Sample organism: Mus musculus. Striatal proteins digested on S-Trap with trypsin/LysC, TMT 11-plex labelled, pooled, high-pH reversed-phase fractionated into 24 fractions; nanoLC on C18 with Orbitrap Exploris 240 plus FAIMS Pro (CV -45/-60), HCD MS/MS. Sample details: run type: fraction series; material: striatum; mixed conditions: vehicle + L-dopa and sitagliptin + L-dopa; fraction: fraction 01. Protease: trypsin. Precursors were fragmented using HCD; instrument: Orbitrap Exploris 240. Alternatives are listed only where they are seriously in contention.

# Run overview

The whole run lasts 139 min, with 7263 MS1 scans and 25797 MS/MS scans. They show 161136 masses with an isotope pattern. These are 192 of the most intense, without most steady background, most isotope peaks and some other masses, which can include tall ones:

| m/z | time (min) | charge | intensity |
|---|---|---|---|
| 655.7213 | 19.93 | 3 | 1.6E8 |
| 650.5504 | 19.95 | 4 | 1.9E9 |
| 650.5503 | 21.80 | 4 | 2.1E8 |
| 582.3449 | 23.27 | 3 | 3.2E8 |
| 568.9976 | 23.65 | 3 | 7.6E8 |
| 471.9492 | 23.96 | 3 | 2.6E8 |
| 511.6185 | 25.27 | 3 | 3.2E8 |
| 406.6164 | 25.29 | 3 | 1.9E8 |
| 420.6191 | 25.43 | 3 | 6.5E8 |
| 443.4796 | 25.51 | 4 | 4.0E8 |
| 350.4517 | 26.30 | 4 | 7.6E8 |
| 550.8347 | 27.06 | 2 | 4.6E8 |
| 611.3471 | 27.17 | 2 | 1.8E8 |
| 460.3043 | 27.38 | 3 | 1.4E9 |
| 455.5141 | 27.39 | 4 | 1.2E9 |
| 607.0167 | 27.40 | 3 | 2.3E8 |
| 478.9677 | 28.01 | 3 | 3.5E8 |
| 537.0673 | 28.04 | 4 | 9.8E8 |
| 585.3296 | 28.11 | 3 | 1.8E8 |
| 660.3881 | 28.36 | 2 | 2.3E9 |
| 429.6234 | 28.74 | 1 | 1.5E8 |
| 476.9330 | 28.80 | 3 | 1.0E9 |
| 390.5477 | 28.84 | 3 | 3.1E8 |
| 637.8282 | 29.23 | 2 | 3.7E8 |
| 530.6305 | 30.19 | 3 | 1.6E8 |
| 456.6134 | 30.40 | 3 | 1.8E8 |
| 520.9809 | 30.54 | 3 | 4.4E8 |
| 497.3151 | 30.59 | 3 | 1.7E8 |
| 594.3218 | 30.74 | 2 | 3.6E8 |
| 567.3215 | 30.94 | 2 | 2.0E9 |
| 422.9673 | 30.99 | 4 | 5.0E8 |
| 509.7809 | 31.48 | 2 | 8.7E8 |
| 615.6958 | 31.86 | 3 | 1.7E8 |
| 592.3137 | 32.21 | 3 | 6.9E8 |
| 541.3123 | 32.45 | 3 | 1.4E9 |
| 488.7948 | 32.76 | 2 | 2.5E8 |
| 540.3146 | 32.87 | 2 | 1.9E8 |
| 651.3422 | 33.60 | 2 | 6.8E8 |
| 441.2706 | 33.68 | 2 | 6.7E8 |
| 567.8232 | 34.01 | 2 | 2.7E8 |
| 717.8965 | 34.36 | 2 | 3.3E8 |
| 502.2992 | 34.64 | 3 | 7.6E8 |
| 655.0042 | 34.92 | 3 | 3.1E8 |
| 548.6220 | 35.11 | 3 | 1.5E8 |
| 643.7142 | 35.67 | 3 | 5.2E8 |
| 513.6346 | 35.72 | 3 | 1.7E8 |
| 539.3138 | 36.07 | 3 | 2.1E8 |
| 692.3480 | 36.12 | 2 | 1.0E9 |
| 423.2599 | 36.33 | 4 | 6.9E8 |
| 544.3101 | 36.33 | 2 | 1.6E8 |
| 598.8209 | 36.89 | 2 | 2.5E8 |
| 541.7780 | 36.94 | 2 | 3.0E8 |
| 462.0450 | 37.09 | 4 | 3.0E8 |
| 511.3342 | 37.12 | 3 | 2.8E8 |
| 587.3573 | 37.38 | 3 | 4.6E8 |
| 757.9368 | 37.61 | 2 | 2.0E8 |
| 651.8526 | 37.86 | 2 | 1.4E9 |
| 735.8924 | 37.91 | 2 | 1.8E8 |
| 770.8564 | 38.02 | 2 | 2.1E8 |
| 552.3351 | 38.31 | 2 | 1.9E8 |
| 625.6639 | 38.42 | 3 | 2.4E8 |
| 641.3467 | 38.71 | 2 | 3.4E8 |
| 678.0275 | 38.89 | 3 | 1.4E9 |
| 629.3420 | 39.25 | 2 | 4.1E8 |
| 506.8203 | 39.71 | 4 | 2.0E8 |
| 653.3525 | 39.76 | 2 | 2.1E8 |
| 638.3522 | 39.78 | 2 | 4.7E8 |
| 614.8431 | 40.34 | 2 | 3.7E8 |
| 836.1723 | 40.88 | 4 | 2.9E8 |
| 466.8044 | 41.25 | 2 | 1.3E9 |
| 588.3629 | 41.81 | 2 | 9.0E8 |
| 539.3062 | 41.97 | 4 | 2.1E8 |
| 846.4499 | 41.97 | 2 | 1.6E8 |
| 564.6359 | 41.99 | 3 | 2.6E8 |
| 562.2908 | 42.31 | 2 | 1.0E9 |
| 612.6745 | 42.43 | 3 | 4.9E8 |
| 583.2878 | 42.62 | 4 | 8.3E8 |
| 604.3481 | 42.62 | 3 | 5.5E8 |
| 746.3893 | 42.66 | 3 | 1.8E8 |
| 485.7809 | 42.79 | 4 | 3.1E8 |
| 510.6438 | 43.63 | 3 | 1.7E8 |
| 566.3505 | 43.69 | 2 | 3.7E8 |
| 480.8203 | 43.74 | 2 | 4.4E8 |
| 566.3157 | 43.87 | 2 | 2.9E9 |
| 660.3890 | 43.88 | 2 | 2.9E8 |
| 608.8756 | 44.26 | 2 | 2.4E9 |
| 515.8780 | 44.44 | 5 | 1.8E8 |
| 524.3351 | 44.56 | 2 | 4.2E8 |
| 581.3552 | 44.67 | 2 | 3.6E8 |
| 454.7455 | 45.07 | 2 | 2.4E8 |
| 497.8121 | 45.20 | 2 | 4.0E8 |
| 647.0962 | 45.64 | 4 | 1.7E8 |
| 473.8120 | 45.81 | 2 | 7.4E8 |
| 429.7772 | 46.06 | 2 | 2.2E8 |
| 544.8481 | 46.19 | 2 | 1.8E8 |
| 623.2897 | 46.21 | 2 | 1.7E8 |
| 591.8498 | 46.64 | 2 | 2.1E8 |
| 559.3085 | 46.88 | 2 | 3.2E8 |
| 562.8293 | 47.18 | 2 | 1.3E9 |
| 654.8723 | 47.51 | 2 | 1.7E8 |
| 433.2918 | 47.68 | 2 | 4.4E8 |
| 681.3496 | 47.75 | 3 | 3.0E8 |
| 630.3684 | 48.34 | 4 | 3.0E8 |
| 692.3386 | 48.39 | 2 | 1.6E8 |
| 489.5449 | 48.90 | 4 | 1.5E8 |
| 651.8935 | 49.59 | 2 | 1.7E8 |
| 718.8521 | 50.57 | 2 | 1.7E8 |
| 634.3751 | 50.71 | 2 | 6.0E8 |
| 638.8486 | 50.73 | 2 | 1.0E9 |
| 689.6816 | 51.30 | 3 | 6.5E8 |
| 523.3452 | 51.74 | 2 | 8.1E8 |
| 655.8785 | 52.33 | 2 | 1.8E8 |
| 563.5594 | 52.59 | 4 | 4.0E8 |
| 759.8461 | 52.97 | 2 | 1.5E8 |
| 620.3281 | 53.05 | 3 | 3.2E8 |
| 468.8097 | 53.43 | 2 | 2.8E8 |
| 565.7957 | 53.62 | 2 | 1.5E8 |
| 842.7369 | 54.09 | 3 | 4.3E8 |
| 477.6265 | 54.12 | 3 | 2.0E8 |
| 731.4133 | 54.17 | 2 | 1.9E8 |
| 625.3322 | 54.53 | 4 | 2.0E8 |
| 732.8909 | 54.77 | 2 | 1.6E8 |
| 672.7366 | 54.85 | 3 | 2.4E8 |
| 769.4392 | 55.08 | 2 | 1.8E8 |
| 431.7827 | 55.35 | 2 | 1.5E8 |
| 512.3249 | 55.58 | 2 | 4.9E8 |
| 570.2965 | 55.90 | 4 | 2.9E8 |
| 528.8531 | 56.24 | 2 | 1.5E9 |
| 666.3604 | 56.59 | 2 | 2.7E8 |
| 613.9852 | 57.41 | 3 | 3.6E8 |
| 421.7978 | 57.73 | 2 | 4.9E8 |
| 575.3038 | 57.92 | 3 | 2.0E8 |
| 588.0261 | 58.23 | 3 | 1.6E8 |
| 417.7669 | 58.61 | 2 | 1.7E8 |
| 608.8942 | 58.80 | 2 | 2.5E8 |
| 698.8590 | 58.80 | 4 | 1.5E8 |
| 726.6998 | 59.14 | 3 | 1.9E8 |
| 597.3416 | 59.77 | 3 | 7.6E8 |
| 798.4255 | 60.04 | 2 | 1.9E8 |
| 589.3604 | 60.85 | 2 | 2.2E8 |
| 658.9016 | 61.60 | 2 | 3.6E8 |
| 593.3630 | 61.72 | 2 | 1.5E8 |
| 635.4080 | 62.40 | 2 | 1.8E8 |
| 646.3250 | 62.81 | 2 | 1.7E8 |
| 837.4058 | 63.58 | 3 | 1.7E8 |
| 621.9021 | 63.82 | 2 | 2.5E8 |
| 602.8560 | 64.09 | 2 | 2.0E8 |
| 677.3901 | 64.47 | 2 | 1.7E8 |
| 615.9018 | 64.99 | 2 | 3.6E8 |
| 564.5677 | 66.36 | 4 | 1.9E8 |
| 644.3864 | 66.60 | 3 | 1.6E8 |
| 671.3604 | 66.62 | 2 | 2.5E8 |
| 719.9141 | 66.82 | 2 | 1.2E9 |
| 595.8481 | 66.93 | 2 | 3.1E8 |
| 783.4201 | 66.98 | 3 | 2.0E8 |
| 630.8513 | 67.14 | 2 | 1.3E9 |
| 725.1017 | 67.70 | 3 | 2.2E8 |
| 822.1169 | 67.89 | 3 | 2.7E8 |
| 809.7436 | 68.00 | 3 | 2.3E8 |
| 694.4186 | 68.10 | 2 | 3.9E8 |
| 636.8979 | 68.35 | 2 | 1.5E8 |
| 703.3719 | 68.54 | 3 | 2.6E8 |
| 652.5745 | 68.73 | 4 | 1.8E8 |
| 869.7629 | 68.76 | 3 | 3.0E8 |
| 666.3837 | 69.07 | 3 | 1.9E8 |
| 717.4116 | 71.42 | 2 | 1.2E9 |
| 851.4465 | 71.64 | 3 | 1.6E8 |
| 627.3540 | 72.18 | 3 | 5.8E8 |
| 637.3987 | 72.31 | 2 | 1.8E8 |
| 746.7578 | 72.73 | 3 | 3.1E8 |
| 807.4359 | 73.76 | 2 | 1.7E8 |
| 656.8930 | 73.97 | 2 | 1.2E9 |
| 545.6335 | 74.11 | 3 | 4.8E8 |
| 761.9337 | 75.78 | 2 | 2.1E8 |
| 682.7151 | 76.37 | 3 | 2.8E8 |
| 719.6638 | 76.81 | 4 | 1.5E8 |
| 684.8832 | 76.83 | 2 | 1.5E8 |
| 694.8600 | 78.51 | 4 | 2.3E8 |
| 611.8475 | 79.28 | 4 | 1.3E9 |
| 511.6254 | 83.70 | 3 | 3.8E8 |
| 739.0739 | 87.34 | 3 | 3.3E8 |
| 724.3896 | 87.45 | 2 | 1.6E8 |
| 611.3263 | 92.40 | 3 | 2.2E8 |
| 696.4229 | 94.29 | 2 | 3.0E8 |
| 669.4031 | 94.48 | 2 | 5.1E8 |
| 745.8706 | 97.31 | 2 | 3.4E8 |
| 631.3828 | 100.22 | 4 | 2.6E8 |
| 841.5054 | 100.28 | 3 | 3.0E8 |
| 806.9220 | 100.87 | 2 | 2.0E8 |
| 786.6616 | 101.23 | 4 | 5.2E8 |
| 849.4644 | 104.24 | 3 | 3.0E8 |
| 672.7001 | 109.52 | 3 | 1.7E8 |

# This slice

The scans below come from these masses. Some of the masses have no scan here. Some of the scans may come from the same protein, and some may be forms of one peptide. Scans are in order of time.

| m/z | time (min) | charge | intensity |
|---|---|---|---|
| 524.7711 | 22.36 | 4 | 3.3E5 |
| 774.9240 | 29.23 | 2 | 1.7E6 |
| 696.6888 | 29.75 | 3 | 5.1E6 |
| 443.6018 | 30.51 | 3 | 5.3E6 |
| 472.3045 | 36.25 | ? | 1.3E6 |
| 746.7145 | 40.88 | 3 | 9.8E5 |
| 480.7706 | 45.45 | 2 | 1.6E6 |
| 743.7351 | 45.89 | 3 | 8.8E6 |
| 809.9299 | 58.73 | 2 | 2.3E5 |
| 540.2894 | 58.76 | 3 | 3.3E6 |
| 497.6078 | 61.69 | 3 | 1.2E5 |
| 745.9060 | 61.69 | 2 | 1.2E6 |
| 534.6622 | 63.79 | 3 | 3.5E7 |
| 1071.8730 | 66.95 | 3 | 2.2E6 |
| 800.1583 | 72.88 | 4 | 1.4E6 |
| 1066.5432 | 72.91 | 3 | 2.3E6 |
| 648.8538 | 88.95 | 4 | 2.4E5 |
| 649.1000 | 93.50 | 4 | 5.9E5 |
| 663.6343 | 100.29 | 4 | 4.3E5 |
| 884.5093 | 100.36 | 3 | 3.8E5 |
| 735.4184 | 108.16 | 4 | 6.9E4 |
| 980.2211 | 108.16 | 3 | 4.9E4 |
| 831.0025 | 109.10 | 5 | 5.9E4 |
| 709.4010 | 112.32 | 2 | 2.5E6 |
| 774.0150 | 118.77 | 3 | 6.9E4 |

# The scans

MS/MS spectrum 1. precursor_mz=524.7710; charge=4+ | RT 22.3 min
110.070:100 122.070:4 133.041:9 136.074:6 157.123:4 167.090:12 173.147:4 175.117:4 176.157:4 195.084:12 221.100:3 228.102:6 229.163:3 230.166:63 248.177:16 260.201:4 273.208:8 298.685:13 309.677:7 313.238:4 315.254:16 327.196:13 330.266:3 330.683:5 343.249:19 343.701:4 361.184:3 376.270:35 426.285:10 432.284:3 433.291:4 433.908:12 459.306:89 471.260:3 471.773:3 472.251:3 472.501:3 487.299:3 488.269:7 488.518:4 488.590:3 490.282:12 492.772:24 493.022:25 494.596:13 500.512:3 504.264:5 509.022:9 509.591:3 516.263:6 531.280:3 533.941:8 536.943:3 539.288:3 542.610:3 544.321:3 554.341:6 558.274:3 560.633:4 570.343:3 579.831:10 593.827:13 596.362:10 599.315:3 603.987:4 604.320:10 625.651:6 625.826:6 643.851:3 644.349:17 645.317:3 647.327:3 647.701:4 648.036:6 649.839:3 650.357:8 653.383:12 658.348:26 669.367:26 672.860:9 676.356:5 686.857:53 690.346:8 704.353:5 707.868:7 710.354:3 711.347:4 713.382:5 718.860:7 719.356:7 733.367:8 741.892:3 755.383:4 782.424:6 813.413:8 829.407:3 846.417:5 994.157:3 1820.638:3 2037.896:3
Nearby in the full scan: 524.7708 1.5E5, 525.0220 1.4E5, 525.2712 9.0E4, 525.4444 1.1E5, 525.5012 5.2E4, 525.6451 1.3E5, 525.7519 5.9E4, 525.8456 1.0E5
What it could be:
* (tmt)-LM(ox)QDC(cam)K(tmt)EGHM(ox)K(tmt) (confidence 99%)
Peaks accounted for: 110.070 is Imm-H; 133.041 is Imm-C(cam); 230.166 is tag ion; 298.685 is y3-CH4SO++; 315.254 is a1; 330.683 is y3++; 343.249 is b1; 376.270 is y1; 426.285 is b2-CH4SO; 459.306 is y2-CH4SO; 490.282 is b2; 544.321 is internal K(tmt)EG; 554.341 is b3-CH4SO; 593.827 is y6-NH3++; 596.362 is y3-CH4SO; 625.826 is b6++; 647.327 is internal C(cam)K(tmt)E; 653.383 is y4-CH4SO; 669.367 is b4-CH4SO; 690.346 is b7++; 704.353 is internal C(cam)K(tmt)EG; 718.860 is b8++; 719.356 is b8++ 13C; 733.367 is b4; 782.424 is y5-CH4SO; 846.417 is y5

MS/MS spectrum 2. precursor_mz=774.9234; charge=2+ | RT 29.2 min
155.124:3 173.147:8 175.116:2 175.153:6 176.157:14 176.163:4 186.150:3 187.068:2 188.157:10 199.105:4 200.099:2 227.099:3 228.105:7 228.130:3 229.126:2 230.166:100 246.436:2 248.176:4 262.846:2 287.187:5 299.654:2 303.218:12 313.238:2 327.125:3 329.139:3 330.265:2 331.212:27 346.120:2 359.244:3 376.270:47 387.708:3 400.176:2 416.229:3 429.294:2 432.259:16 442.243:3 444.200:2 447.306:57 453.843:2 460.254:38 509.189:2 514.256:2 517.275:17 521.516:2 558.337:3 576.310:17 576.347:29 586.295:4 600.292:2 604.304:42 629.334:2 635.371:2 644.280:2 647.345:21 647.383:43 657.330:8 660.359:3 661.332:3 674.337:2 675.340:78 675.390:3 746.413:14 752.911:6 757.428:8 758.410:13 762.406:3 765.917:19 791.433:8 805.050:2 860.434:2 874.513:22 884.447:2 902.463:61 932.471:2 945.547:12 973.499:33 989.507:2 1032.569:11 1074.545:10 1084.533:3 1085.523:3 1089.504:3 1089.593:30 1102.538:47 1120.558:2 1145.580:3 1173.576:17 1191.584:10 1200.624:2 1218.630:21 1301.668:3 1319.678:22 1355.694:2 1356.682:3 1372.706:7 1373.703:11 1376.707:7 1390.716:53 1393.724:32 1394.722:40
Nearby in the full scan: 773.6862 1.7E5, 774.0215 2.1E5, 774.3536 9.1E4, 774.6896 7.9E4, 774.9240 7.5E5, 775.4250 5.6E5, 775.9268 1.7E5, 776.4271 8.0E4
What it could be:
* (tmt)-TEGSAVQAEAK(tmt) (confidence 99%)
Peaks accounted for: 187.068 is internal EG; 200.099 is internal QA; 228.130 is internal VQ; 230.166 is tag ion; 303.218 is a1; 329.139 is internal QAE; 331.212 is b1; 359.244 is y1-NH3; 376.270 is y1; 400.176 is internal QAEA; 429.294 is y2-H2O; 432.259 is a2; 442.243 is b2-H2O; 447.306 is y2; 460.254 is b2; 517.275 is b3; 558.337 is y3-H2O; 576.310 is a4; 576.347 is y3; 586.295 is b4-H2O; 604.304 is b4; 647.345 is a5; 647.383 is y4; 657.330 is b5-H2O; 675.340 is b5; 757.428 is y5-H2O; 758.410 is y5-NH3; 765.917 is precursor-H2O++; 874.513 is y6; 884.447 is b7-H2O; 902.463 is b7; 945.547 is y7; 973.499 is b8; 1032.569 is y8; 1074.545 is a9; 1084.533 is b9-H2O; 1085.523 is b9-NH3; 1089.593 is y9; 1102.538 is b9; 1145.580 is a10; 1173.576 is b10; 1200.624 is y10-H2O; 1218.630 is y10

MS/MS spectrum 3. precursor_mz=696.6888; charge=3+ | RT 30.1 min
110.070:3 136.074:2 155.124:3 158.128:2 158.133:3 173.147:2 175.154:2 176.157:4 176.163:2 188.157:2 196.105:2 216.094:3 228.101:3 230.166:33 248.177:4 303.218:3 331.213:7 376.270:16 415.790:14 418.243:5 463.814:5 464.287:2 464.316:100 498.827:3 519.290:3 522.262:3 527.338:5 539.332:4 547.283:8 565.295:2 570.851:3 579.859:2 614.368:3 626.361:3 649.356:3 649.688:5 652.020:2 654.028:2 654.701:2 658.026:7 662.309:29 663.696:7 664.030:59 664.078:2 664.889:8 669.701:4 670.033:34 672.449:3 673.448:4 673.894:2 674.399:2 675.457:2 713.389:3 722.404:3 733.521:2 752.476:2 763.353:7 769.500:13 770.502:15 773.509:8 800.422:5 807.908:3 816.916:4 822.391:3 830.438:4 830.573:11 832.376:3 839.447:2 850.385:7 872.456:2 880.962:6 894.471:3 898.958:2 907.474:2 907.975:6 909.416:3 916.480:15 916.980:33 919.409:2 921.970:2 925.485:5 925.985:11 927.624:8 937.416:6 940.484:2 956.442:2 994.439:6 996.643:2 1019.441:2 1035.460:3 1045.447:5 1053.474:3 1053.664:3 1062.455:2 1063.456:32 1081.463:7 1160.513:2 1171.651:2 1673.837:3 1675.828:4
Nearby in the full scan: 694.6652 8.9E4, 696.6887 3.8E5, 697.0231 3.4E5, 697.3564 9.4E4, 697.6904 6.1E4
What it could be: unknown

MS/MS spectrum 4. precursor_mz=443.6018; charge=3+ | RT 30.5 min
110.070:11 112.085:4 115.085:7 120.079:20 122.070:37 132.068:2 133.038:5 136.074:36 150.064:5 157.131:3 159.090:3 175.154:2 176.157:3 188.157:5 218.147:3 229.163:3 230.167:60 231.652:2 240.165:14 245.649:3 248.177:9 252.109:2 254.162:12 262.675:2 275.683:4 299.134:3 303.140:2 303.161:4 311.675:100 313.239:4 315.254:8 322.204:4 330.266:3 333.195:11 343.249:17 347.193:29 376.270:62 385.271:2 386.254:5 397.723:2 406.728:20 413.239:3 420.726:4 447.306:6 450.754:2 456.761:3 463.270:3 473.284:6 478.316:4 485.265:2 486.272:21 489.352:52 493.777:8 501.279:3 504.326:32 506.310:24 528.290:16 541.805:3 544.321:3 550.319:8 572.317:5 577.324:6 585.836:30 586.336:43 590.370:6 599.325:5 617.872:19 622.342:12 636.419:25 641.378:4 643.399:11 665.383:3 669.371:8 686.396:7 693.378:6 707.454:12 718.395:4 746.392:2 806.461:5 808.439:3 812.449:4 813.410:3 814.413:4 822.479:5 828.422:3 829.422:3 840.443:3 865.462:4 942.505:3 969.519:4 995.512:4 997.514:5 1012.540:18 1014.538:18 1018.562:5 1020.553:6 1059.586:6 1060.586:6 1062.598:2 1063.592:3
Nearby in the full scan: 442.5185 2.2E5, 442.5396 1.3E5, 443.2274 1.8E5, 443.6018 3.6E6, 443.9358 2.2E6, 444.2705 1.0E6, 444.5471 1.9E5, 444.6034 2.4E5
What it could be:
* (tmt)-IYYRGAK(tmt) (confidence 99%)
Peaks accounted for: 112.085 is Imm-R-NH3; 136.074 is Imm-Y; 230.167 is tag ion; 315.254 is a1; 322.204 is y4-NH3++; 343.249 is b1; 376.270 is y1; 413.239 is b4++; 447.306 is y2; 478.316 is a2; 485.265 is y6-NH3++; 493.777 is y6++; 504.326 is y3; 506.310 is b2; 641.378 is a3; 643.399 is y4-NH3; 669.371 is b3; 806.461 is y5-NH3; 808.439 is b4-NH3; 865.462 is b5-NH3; 969.519 is y6-NH3

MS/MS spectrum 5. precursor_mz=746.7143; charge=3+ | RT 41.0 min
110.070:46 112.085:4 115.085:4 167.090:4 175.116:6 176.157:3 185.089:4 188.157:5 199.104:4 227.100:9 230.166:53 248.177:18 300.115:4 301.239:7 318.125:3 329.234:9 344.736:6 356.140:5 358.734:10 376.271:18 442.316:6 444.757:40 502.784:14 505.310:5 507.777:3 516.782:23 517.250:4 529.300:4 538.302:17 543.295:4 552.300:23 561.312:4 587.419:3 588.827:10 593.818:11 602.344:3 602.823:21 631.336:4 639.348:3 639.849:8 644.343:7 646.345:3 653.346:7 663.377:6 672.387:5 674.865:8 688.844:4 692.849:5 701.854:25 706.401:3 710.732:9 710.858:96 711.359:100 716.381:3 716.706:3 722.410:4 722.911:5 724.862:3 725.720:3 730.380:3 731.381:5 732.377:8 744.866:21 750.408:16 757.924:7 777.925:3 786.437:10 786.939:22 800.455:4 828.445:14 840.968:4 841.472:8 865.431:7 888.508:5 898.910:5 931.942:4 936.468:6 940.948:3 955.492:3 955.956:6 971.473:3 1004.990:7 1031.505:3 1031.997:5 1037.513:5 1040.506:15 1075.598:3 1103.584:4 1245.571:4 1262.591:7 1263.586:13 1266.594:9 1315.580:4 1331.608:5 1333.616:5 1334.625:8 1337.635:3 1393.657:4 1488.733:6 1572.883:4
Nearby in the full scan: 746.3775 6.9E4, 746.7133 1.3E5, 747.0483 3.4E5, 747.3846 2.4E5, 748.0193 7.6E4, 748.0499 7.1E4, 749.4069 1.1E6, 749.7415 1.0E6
What it could be:
* (tmt)-VLC(cam)SRPC(cam)VTADSGTEK(tmt) (confidence 90%)
Peaks accounted for: 112.085 is Imm-R-NH3; 230.166 is tag ion; 301.239 is a1; 329.234 is b1; 376.271 is y1; 442.316 is b2; 505.310 is y2; 602.344 is b3; 646.345 is y4-NH3; 663.377 is y4; 744.866 is b11++; 750.408 is y5; 828.445 is b5-NH3; 865.431 is y6; 898.910 is y14++; 931.942 is b15++; 936.468 is y7; 1037.513 is y8; 1393.657 is y11; 1488.733 is b11

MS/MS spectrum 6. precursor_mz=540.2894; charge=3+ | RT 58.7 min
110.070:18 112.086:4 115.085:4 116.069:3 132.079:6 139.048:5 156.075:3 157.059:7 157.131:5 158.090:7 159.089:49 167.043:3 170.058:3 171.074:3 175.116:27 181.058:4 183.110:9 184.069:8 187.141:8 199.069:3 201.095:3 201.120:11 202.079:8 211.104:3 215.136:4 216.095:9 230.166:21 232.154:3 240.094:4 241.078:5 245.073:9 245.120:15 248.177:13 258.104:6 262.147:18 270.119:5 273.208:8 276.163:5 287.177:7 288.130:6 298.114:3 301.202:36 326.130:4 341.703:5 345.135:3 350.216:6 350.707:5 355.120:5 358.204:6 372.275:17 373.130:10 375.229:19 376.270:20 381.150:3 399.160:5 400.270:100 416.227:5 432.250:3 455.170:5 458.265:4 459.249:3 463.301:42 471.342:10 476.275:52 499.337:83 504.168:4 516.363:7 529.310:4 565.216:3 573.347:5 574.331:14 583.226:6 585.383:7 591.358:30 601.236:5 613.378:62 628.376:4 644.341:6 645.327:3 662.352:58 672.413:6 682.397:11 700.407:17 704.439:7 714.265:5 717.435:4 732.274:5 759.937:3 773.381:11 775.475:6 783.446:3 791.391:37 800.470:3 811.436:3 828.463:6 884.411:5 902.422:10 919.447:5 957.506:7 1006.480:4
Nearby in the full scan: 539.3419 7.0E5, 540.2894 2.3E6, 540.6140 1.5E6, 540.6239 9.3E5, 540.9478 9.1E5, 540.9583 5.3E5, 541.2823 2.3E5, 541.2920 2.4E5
What it could be:
* (tmt)-AVVNSQEWTLSR (confidence 99%)
Peaks accounted for: 112.086 is Imm-R-NH3; 158.090 is y1-NH3; 159.089 is Imm-W; 175.116 is y1; 183.110 is internal LS-H2O; 184.069 is internal NS-H2O; 187.141 is internal TL-CO; 201.120 is internal LS; 202.079 is internal NS; 215.136 is internal TL; 216.095 is internal SQ; 230.166 is tag ion; 240.094 is internal QE-H2O; 245.120 is y2-NH3; 258.104 is internal QE; 262.147 is y2; 270.119 is internal WT-H2O; 273.208 is a1; 288.130 is internal WT; 301.202 is b1; 345.135 is internal SQE; 358.204 is y3-NH3; 372.275 is a2; 375.229 is y3; 400.270 is b2; 458.265 is y4-H2O; 459.249 is y4-NH3; 471.342 is a3; 476.275 is y4; 499.337 is b3; 585.383 is a4; 613.378 is b4; 644.341 is y5-H2O; 645.327 is y5-NH3; 662.352 is y5; 672.413 is a5; 682.397 is b5-H2O; 700.407 is b5; 773.381 is y6-H2O; 791.391 is y6; 800.470 is a6; 811.436 is b6-NH3; 828.463 is b6; 902.422 is y7-NH3; 919.447 is y7; 957.506 is b7; 1006.480 is y8

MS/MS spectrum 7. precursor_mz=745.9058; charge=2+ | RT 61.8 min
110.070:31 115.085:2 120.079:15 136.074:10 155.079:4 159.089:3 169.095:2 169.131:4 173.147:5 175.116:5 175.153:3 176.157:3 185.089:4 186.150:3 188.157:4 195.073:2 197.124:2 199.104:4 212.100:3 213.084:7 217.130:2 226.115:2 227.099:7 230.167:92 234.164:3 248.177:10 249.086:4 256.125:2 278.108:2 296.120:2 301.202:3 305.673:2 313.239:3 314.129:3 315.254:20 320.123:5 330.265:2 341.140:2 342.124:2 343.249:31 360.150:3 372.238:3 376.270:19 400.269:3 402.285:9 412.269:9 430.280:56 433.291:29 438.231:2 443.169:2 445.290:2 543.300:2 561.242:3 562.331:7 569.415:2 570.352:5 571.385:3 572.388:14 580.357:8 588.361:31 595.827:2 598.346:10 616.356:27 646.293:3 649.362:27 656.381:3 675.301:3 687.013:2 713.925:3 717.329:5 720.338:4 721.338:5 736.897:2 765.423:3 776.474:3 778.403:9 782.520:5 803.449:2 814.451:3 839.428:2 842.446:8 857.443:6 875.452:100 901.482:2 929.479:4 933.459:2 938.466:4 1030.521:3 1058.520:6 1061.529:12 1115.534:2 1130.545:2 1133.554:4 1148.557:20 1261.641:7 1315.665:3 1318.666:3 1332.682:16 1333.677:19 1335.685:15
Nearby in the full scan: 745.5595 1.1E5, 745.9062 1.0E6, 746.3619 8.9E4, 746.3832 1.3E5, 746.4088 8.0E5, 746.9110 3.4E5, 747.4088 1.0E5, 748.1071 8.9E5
What it could be:
* (tmt)-LSWPESEGK(tmt) (confidence 99%)
Peaks accounted for: 159.089 is Imm-W; 199.104 is internal PE-CO; 227.099 is internal PE; 230.167 is tag ion; 296.120 is internal PES-H2O; 314.129 is internal PES; 315.254 is a1; 343.249 is b1; 376.270 is y1; 402.285 is a2; 412.269 is b2-H2O; 430.280 is b2; 433.291 is y2; 438.231 is y6++; 443.169 is internal PESE; 562.331 is y3; 588.361 is a3; 598.346 is b3-H2O; 616.356 is b3; 649.362 is y4; 736.897 is precursor-H2O++; 778.403 is y5; 814.451 is a5; 842.446 is b5; 857.443 is y6-H2O; 875.452 is y6; 901.482 is a6; 929.479 is b6; 1030.521 is a7; 1058.520 is b7; 1061.529 is y7; 1115.534 is b8; 1130.545 is y8-H2O; 1148.557 is y8

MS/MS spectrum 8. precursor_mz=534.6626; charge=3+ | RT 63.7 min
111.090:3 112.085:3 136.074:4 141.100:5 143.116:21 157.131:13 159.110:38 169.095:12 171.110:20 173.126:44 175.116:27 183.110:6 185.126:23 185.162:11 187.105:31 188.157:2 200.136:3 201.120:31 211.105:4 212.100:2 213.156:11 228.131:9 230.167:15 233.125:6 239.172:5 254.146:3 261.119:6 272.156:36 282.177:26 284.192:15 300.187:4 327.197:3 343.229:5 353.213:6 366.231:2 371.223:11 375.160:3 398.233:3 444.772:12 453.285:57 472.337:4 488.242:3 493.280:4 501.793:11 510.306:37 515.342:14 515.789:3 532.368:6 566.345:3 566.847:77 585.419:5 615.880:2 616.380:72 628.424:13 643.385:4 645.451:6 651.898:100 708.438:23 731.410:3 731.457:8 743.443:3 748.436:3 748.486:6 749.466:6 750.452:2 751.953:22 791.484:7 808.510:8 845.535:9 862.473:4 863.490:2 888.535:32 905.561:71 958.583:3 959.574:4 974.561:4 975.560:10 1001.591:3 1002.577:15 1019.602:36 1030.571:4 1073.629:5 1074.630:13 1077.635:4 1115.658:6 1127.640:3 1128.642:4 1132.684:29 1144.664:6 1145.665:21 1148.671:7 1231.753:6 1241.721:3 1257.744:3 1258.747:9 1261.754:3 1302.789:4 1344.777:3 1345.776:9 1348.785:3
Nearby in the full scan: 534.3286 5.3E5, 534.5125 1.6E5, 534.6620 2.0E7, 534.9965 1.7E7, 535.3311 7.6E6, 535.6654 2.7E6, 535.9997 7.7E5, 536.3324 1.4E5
What it could be:
* VSLAVLNPYIK(tmt)R (confidence 99%)
Peaks accounted for: 112.085 is Imm-R-NH3; 136.074 is Imm-Y; 143.116 is internal AV-CO; 157.131 is internal LA-CO; 159.110 is a2; 169.095 is b2-H2O; 171.110 is internal AV; 173.126 is internal SL-CO; 175.116 is y1; 183.110 is internal SL-H2O; 185.126 is internal LA; 185.162 is internal VL-CO; 187.105 is b2; 200.136 is internal LN-CO; 201.120 is internal SL; 212.100 is internal NP; 213.156 is internal VL; 228.131 is internal LN; 230.167 is tag ion; 233.125 is internal PY-CO; 254.146 is internal SLA-H2O; 261.119 is internal PY; 272.156 is internal SLA; 282.177 is b3-H2O; 284.192 is internal LAV; 300.187 is b3; 327.197 is internal VLN; 343.229 is a4; 353.213 is b4-H2O; 371.223 is b4; 375.160 is internal NPY; 398.233 is internal AVLN; 444.772 is y5-NH3++; 453.285 is y5++; 488.242 is internal LNPY; 501.793 is y6-NH3++; 510.306 is y6++; 515.342 is y2-NH3; 532.368 is y2; 566.847 is y7++; 616.380 is y8++; 628.424 is y3-NH3; 643.385 is y9-NH3++; 645.451 is y3; 651.898 is y9++; 708.438 is y10++; 731.457 is internal PYIK(tmt); 743.443 is y11-NH3++; 751.953 is y11++; 791.484 is y4-NH3; 808.510 is y4; 888.535 is y5-NH3; 905.561 is y5; 1002.577 is y6-NH3; 1019.602 is y6; 1115.658 is y7-NH3; 1132.684 is y7; 1231.753 is y8; 1302.789 is y9

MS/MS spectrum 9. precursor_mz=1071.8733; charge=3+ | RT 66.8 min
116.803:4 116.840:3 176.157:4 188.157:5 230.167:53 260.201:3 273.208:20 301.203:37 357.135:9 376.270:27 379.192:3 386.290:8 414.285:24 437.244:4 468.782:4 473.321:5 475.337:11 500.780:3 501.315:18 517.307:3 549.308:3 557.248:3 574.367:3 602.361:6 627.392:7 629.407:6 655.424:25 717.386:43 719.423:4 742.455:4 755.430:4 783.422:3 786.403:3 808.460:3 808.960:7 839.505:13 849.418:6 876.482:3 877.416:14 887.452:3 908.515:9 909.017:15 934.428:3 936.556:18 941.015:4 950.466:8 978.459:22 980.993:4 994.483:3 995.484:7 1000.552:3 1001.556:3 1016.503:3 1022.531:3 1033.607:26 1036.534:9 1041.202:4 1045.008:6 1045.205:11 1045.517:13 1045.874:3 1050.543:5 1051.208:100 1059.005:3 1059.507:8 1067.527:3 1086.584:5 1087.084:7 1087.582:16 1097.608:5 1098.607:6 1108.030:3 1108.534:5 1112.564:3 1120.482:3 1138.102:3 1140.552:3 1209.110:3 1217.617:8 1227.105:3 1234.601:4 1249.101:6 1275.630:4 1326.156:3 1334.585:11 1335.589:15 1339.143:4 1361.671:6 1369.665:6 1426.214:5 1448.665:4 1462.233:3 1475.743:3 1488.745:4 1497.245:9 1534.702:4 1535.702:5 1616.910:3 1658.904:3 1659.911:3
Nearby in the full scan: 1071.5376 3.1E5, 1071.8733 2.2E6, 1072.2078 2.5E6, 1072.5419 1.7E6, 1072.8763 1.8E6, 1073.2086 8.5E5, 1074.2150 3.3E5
What it could be:
* (tmt)-ALSTDC(cam)TPSGDLSPLSREPPPSPM(ox)VK(tmt) (confidence 99%)
Peaks accounted for: 230.167 is tag ion; 273.208 is a1; 301.203 is b1; 357.135 is internal PSGD; 376.270 is y1; 379.192 is internal PPPS; 386.290 is a2; 414.285 is b2; 468.782 is y7-CH4SO++; 473.321 is a3; 475.337 is y2; 500.780 is y7++; 501.315 is b3; 517.307 is y8-CH4SO++; 549.308 is y8++; 557.248 is internal PSGDLS; 574.367 is a4; 602.361 is b4; 655.424 is y4-CH4SO; 717.386 is b5; 719.423 is y4; 742.455 is y5-CH4SO; 783.422 is y12-NH3++; 839.505 is y6-CH4SO; 849.418 is a6; 877.416 is b6; 936.556 is y7-CH4SO; 950.466 is a7; 978.459 is b7; 994.483 is b17++; 1000.552 is y7; 1001.556 is y7 13C; 1033.607 is y8-CH4SO; 1050.543 is precursor-CH4SO+++; 1059.005 is b18++; 1059.507 is b18++ 13C; 1097.608 is y8; 1098.607 is y8 13C; 1334.585 is b11; 1335.589 is b11 13C; 1534.702 is b13; 1535.702 is b13 13C

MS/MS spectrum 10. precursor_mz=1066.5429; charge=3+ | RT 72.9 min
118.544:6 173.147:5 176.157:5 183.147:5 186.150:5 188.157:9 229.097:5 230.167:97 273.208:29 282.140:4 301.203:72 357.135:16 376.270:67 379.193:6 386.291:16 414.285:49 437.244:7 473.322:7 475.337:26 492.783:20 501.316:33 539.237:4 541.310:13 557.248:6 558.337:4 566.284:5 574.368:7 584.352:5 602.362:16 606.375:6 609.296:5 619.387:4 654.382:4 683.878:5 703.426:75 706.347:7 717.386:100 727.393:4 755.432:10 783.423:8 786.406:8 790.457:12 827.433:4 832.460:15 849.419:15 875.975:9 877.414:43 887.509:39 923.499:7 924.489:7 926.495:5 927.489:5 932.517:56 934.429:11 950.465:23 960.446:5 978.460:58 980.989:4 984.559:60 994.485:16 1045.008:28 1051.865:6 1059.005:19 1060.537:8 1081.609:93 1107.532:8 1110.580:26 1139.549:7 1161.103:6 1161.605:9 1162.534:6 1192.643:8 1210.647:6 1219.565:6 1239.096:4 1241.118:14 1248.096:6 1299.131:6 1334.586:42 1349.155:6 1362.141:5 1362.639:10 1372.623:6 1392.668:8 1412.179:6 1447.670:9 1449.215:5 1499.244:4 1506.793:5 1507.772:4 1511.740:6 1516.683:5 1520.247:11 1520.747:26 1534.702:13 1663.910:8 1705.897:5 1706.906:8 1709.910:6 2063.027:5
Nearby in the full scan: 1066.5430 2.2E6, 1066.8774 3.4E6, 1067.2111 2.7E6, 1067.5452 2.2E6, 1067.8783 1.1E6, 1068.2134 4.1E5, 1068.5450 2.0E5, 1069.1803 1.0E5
Relative to scan 9, the neutral mass is about 15.99 Da lighter. Shared peaks include that scan's b6, b7, b11, b13, b17++, b18++, y1 and y2. Shifted by that mass, divided by the ion's charge: that scan's y4 to 703.426, y7 to 984.559, y7++ to 492.783, y8 to 1081.609, y8++ to 541.310.
What it could be:
* (tmt)-ALSTDC(cam)TPSGDLSPLSREPPPSPMVK(tmt) (confidence 99%)
Peaks accounted for: 229.097 is internal PM; 230.167 is tag ion; 273.208 is a1; 282.140 is internal PPS; 301.203 is b1; 357.135 is internal PSGD; 376.270 is y1; 379.193 is internal PPPS; 386.291 is a2; 414.285 is b2; 473.322 is a3; 475.337 is y2; 492.783 is y7++; 501.316 is b3; 541.310 is y8++; 557.248 is internal PSGDLS; 574.368 is a4; 584.352 is b4-H2O; 602.362 is b4; 606.375 is y3; 609.296 is internal PPSPMV; 683.878 is y10++; 703.426 is y4; 717.386 is b5; 727.393 is y11++; 790.457 is y5; 832.460 is y13++; 849.419 is a6; 875.975 is y14++; 877.414 is b6; 887.509 is y6; 932.517 is y15++; 950.465 is a7; 960.446 is b7-H2O; 978.460 is b7; 984.559 is y7; 994.485 is b17++; 1059.005 is b18++; 1060.537 is precursor-H2O+++; 1081.609 is y8; 1107.532 is b19++; 1110.580 is y19++; 1161.103 is y20++; 1161.605 is y20++ 13C; 1162.534 is b9; 1192.643 is y9-H2O; 1210.647 is y9; 1219.565 is b10; 1239.096 is b22-H2O++; 1241.118 is y21++; 1248.096 is b22++; 1334.586 is b11; 1349.155 is y23++; 1362.141 is b24++; 1362.639 is b24++ 13C; 1392.668 is y24++; 1447.670 is b12; 1449.215 is y25++; 1516.683 is b13-H2O; 1534.702 is b13; 1663.910 is y13

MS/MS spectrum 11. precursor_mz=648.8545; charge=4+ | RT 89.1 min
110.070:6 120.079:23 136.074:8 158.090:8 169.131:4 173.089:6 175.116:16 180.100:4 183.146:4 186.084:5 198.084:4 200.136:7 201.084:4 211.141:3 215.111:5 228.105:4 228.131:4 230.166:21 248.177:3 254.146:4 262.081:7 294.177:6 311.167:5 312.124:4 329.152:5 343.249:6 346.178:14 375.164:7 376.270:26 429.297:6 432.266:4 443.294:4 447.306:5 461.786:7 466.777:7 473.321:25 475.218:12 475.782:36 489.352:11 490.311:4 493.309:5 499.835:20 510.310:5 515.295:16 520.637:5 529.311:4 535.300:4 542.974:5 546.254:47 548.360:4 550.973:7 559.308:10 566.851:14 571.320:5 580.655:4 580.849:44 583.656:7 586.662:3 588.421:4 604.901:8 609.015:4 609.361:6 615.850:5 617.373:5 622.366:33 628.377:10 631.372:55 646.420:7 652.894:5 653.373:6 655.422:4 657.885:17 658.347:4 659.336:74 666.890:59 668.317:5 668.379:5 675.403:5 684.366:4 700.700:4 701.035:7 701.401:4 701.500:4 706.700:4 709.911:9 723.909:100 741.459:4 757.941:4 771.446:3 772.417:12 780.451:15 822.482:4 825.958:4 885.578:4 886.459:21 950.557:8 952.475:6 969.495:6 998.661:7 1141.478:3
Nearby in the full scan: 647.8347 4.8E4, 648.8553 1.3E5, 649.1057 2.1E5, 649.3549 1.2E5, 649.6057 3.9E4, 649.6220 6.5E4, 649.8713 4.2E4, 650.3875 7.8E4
What it could be:
* (tmt)-EK(tmt)FSPLTANLM(ox)NLLAENGR (confidence 99%)
Peaks accounted for: 120.079 is Imm-F; 158.090 is y1-NH3; 173.089 is internal TA; 175.116 is y1; 183.146 is internal PL-CO; 186.084 is internal AN; 200.136 is internal NL-CO; 201.084 is internal AE; 211.141 is internal PL; 215.111 is y2-NH3; 228.131 is internal NL; 230.166 is tag ion; 262.081 is internal M(ox)N; 329.152 is y3-NH3; 346.178 is y3; 375.164 is internal NLM(ox); 432.266 is b3++; 466.777 is b4-H2O++; 475.218 is y4; 475.782 is b4++; 546.254 is y5; 580.849 is b6++; 622.366 is b7-H2O++; 631.372 is b7++; 657.885 is b8-H2O++; 659.336 is y6; 666.890 is b8++; 723.909 is b9++; 771.446 is b10-H2O++; 772.417 is y7; 780.451 is b10++; 886.459 is y8; 950.557 is b4; 969.495 is y9-CH4SO

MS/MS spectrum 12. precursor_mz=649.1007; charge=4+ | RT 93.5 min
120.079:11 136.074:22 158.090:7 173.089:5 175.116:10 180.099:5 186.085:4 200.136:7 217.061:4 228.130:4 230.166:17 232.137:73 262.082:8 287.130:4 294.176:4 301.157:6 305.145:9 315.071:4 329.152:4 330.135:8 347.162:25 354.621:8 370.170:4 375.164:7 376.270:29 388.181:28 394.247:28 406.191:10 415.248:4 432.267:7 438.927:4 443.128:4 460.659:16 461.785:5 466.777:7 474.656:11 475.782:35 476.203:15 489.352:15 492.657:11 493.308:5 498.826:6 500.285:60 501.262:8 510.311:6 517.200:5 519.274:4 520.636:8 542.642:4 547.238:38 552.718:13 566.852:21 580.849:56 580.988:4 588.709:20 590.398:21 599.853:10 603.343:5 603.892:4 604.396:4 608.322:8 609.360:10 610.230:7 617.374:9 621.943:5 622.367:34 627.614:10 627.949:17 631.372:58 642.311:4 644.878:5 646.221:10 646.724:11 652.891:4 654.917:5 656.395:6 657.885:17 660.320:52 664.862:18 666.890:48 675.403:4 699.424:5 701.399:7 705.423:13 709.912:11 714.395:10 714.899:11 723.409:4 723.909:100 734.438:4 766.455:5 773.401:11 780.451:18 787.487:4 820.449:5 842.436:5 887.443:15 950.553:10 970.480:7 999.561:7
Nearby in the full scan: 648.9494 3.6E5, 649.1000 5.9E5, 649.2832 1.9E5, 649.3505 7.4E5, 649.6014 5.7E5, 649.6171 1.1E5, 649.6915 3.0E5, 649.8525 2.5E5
Compared with scan 11, this peptide measures about 0.98 Da heavier. Recurring here: scan 11's b4, b4++, b6++, b7++, b8++, b9++, b10++ and y1. Shifted by that mass: that scan's y3 to 347.162, y4 to 476.203, y5 to 547.238, y6 to 660.320, y7 to 773.401.
What it could be:
* (tmt)-EK(tmt)FSPLTANLM(ox)NLLAEN(deam)GR (confidence 99%)
Peaks accounted for: 120.079 is Imm-F; 158.090 is y1-NH3; 173.089 is internal TA; 175.116 is y1; 186.085 is internal AN; 200.136 is internal NL-CO; 228.130 is internal NL; 230.166 is tag ion; 232.137 is y2; 262.082 is internal M(ox)N; 287.130 is internal TAN; 329.152 is y3-H2O; 330.135 is y3-NH3; 347.162 is y3; 375.164 is internal NLM(ox); 432.267 is b3++; 466.777 is b4-H2O++; 475.782 is b4++; 476.203 is y4; 547.238 is y5; 580.849 is b6++; 622.367 is b7-H2O++; 631.372 is b7++; 642.311 is y6-H2O; 657.885 is b8-H2O++; 660.320 is y6; 666.890 is b8++; 714.899 is b9-H2O++; 723.909 is b9++; 773.401 is y7; 780.451 is b10++; 887.443 is y8; 950.553 is b4; 970.480 is y9-CH4SO

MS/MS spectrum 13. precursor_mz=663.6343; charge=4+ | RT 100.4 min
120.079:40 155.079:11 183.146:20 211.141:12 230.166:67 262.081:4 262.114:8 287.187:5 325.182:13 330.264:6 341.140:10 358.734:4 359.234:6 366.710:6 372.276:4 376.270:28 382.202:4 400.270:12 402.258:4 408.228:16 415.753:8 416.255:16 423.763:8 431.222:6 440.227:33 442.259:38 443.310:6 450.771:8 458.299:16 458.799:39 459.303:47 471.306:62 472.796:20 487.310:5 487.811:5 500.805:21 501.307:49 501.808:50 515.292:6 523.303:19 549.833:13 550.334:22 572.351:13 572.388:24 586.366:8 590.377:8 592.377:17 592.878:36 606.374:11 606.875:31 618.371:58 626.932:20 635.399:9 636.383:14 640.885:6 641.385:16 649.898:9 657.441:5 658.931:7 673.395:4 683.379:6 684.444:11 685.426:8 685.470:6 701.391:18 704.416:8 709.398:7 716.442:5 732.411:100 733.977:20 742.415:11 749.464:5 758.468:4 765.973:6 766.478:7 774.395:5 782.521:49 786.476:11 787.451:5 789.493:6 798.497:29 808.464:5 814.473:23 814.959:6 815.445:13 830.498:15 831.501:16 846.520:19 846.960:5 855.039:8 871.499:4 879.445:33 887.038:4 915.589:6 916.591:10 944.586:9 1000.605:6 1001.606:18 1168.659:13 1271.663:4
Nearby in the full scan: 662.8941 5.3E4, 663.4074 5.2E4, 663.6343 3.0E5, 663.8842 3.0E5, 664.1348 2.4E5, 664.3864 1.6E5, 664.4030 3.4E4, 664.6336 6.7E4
What it could be:
* (tmt)-GLAFNM(ox)IEVDK(tmt)LPLLM(ox)K(tmt) (confidence 99%)
Peaks accounted for: 120.079 is Imm-F; 230.166 is tag ion; 287.187 is b1; 372.276 is a2; 376.270 is y1; 400.270 is b2; 423.763 is y5++; 443.310 is a3; 459.303 is y2-CH4SO; 471.306 is b3; 523.303 is y2; 572.351 is internal VDK(tmt); 572.388 is y3-CH4SO; 586.366 is internal DK(tmt)L; 590.377 is a4; 618.371 is b4; 626.932 is y7-CH4SO++; 636.383 is y3; 658.931 is y7++; 684.444 is y8-CH4SO++; 685.470 is y4-CH4SO; 701.391 is internal EVDK(tmt); 704.416 is a5; 716.442 is y8++; 732.411 is b5; 733.977 is y9-CH4SO++; 749.464 is y4; 765.973 is y9++; 766.478 is y9++ 13C; 782.521 is y5-CH4SO; 798.497 is y10-CH4SO++; 815.445 is b6-CH4SO; 830.498 is y10++; 846.520 is y5; 846.960 is b11++; 855.039 is y11-CH4SO++; 879.445 is b6; 887.038 is y11++; 1271.663 is b10-CH4SO

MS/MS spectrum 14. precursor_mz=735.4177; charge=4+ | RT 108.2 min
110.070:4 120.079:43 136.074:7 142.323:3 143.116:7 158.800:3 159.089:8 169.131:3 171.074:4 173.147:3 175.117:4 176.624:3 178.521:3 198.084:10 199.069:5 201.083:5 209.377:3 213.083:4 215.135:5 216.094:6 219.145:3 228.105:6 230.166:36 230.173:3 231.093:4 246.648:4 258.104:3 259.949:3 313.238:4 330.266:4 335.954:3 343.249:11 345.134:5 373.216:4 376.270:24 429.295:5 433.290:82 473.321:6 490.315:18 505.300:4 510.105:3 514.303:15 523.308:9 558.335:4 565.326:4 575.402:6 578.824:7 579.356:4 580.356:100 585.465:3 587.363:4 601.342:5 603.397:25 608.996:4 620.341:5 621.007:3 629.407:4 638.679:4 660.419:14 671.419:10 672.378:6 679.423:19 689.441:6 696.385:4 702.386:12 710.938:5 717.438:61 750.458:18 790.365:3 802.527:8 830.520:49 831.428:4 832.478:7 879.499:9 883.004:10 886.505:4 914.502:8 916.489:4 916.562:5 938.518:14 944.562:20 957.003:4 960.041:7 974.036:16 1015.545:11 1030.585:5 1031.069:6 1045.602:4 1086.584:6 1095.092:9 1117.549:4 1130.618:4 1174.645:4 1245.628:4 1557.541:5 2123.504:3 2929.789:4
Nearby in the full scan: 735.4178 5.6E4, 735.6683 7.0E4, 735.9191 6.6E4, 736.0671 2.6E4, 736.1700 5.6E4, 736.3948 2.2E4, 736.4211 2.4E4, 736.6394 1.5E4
What it could be:
* (tmt)-LFIGGLNTETNEK(tmt)ALEAVFGK(tmt) (confidence 99%)
Peaks accounted for: 120.079 is Imm-F; 198.084 is internal NT-H2O; 201.083 is internal EA; 213.083 is internal TE-H2O; 216.094 is internal NT; 230.166 is tag ion; 231.093 is internal TE; 343.249 is b1; 345.134 is internal NTE; 376.270 is y1; 429.295 is internal K(tmt)A; 433.290 is y2; 490.315 is b2; 523.308 is y8-H2O++; 558.335 is internal EK(tmt)A; 575.402 is a3; 580.356 is y3; 601.342 is internal NEK(tmt); 603.397 is b3; 660.419 is b4; 671.419 is internal EK(tmt)AL; 672.378 is internal NEK(tmt)A; 679.423 is y4; 689.441 is a5; 702.386 is internal TNEK(tmt); 710.938 is y9++; 717.438 is b5; 750.458 is y5; 802.527 is a6; 830.520 is b6; 832.478 is y11++; 879.499 is y6; 883.004 is y12++; 916.562 is a7; 938.518 is b13++; 944.562 is b7; 974.036 is b14++; 1030.585 is b15++; 1045.602 is b8; 1086.584 is b16-NH3++; 1095.092 is b16++; 1130.618 is b17++; 1174.645 is b9

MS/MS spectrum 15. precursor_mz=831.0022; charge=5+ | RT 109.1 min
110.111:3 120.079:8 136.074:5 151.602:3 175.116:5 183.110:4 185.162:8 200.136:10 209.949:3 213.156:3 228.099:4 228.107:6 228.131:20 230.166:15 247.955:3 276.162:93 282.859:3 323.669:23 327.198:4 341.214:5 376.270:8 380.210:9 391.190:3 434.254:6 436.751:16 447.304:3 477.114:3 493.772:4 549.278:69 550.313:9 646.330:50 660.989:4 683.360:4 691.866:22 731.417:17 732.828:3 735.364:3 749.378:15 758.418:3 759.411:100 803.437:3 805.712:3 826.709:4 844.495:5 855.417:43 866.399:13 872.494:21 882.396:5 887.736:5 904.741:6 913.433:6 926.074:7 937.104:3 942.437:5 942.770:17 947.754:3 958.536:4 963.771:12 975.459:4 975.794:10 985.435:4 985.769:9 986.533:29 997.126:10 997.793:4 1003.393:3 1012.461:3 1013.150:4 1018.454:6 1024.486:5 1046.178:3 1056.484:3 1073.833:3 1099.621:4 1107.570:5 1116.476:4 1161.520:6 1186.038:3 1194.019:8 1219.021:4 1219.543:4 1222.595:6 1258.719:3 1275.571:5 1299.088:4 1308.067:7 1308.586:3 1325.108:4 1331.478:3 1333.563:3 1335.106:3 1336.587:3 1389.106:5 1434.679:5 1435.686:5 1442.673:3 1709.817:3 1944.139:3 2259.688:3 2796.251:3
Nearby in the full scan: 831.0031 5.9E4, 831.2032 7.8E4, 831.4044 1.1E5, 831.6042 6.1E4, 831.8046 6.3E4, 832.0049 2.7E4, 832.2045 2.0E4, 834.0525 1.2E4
What it could be:
* (tmt)-GFDPLLNLVLDGTM(ox)EYM(ox)RDPDDQYK(tmt)LTEDTR (confidence 90%)
Peaks accounted for: 120.079 is Imm-F; 136.074 is Imm-Y; 175.116 is y1; 185.162 is internal LV-CO; 200.136 is internal LN-CO; 213.156 is internal LV; 228.131 is internal LN; 230.166 is tag ion; 276.162 is y2; 327.198 is internal NLV; 341.214 is internal LLN; 391.190 is y3; 434.254 is b2; 549.278 is b3; 646.330 is b4; 660.989 is y14+++; 691.866 is y9++; 731.417 is a5; 749.378 is y10++; 759.411 is b5; 844.495 is a6; 855.417 is y12++; 872.494 is b6; 958.536 is a7; 986.533 is b7; 1099.621 is b8; 1709.817 is y12

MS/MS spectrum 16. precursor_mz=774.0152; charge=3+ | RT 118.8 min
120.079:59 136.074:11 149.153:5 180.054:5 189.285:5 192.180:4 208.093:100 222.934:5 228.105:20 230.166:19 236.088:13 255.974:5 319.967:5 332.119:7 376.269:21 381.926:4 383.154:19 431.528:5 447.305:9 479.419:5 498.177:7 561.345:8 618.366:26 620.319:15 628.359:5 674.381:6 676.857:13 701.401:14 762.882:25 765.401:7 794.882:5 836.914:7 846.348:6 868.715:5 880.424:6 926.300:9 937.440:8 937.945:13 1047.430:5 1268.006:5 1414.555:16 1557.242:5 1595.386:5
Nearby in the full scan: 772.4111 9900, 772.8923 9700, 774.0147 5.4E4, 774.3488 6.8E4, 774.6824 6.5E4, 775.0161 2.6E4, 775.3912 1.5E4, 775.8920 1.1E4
What it could be: none found

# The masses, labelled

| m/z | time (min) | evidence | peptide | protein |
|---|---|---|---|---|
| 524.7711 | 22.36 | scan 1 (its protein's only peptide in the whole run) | (tmt)-LM(ox)QDC(cam)K(tmt)EGHM(ox)K(tmt) | Exoc2 (rests on one peptide) |
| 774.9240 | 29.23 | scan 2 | (tmt)-TEGSAVQAEAK(tmt) | Agap2 |
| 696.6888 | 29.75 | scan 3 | unknown | - |
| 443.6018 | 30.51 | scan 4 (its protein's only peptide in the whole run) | (tmt)-IYYRGAK(tmt) | Rab24 (rests on one peptide) |
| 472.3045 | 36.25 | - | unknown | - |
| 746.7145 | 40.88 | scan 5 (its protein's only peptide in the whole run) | (tmt)-VLC(cam)SRPC(cam)VTADSGTEK(tmt) | Zfp941 (rests on one peptide) |
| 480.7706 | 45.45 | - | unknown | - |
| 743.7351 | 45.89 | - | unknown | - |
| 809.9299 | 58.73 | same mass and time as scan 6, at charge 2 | (tmt)-AVVNSQEWTLSR | Agap2 |
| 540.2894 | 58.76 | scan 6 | (tmt)-AVVNSQEWTLSR | Agap2 |
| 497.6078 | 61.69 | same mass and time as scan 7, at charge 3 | (tmt)-LSWPESEGK(tmt) | Agap2 |
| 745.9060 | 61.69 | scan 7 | (tmt)-LSWPESEGK(tmt) | Agap2 |
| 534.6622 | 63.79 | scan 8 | VSLAVLNPYIK(tmt)R | Atp5po |
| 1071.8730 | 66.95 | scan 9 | (tmt)-ALSTDC(cam)TPSGDLSPLSREPPPSPM(ox)VK(tmt) | Agap2 |
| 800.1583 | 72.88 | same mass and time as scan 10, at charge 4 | (tmt)-ALSTDC(cam)TPSGDLSPLSREPPPSPMVK(tmt) | Agap2 |
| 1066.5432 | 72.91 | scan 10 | (tmt)-ALSTDC(cam)TPSGDLSPLSREPPPSPMVK(tmt) | Agap2 |
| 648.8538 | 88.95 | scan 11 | (tmt)-EK(tmt)FSPLTANLM(ox)NLLAENGR | Atp5po |
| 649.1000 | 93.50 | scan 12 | (tmt)-EK(tmt)FSPLTANLM(ox)NLLAEN(deam)GR | Atp5po |
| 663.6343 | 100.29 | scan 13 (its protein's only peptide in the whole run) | (tmt)-GLAFNM(ox)IEVDK(tmt)LPLLM(ox)K(tmt) | Ddx25 (rests on one peptide) |
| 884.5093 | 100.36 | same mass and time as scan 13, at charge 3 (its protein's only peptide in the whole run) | (tmt)-GLAFNM(ox)IEVDK(tmt)LPLLM(ox)K(tmt) | Ddx25 (rests on one peptide) |
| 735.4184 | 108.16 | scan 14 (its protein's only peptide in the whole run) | (tmt)-LFIGGLNTETNEK(tmt)ALEAVFGK(tmt) | Rbmx (or a close relative) (rests on one peptide) |
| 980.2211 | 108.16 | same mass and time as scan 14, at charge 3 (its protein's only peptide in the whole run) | (tmt)-LFIGGLNTETNEK(tmt)ALEAVFGK(tmt) | Rbmx (or a close relative) (rests on one peptide) |
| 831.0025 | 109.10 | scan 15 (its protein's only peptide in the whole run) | (tmt)-GFDPLLNLVLDGTM(ox)EYM(ox)RDPDDQYK(tmt)LTEDTR | Lsm7 (rests on one peptide) |
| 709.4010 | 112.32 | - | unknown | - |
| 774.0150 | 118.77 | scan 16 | unknown | - |

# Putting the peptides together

- Scans 2, 6, 7, 9 and 10: 4 peptides of Arf-GAP with GTPase, ANK repeat and PH domain-containing protein 2 (Agap2, Q3UHD9). These scans cover residues 210-218, 385-396, 800-825 and 838-848 of its 1186 residues.
- Scans 8, 11 and 12: 2 peptides of ATP synthase peripheral stalk subunit OSCP, mitochondrial (Atp5po, Q9DB20). These scans cover residues 74-85 and 99-117 of its 213 residues.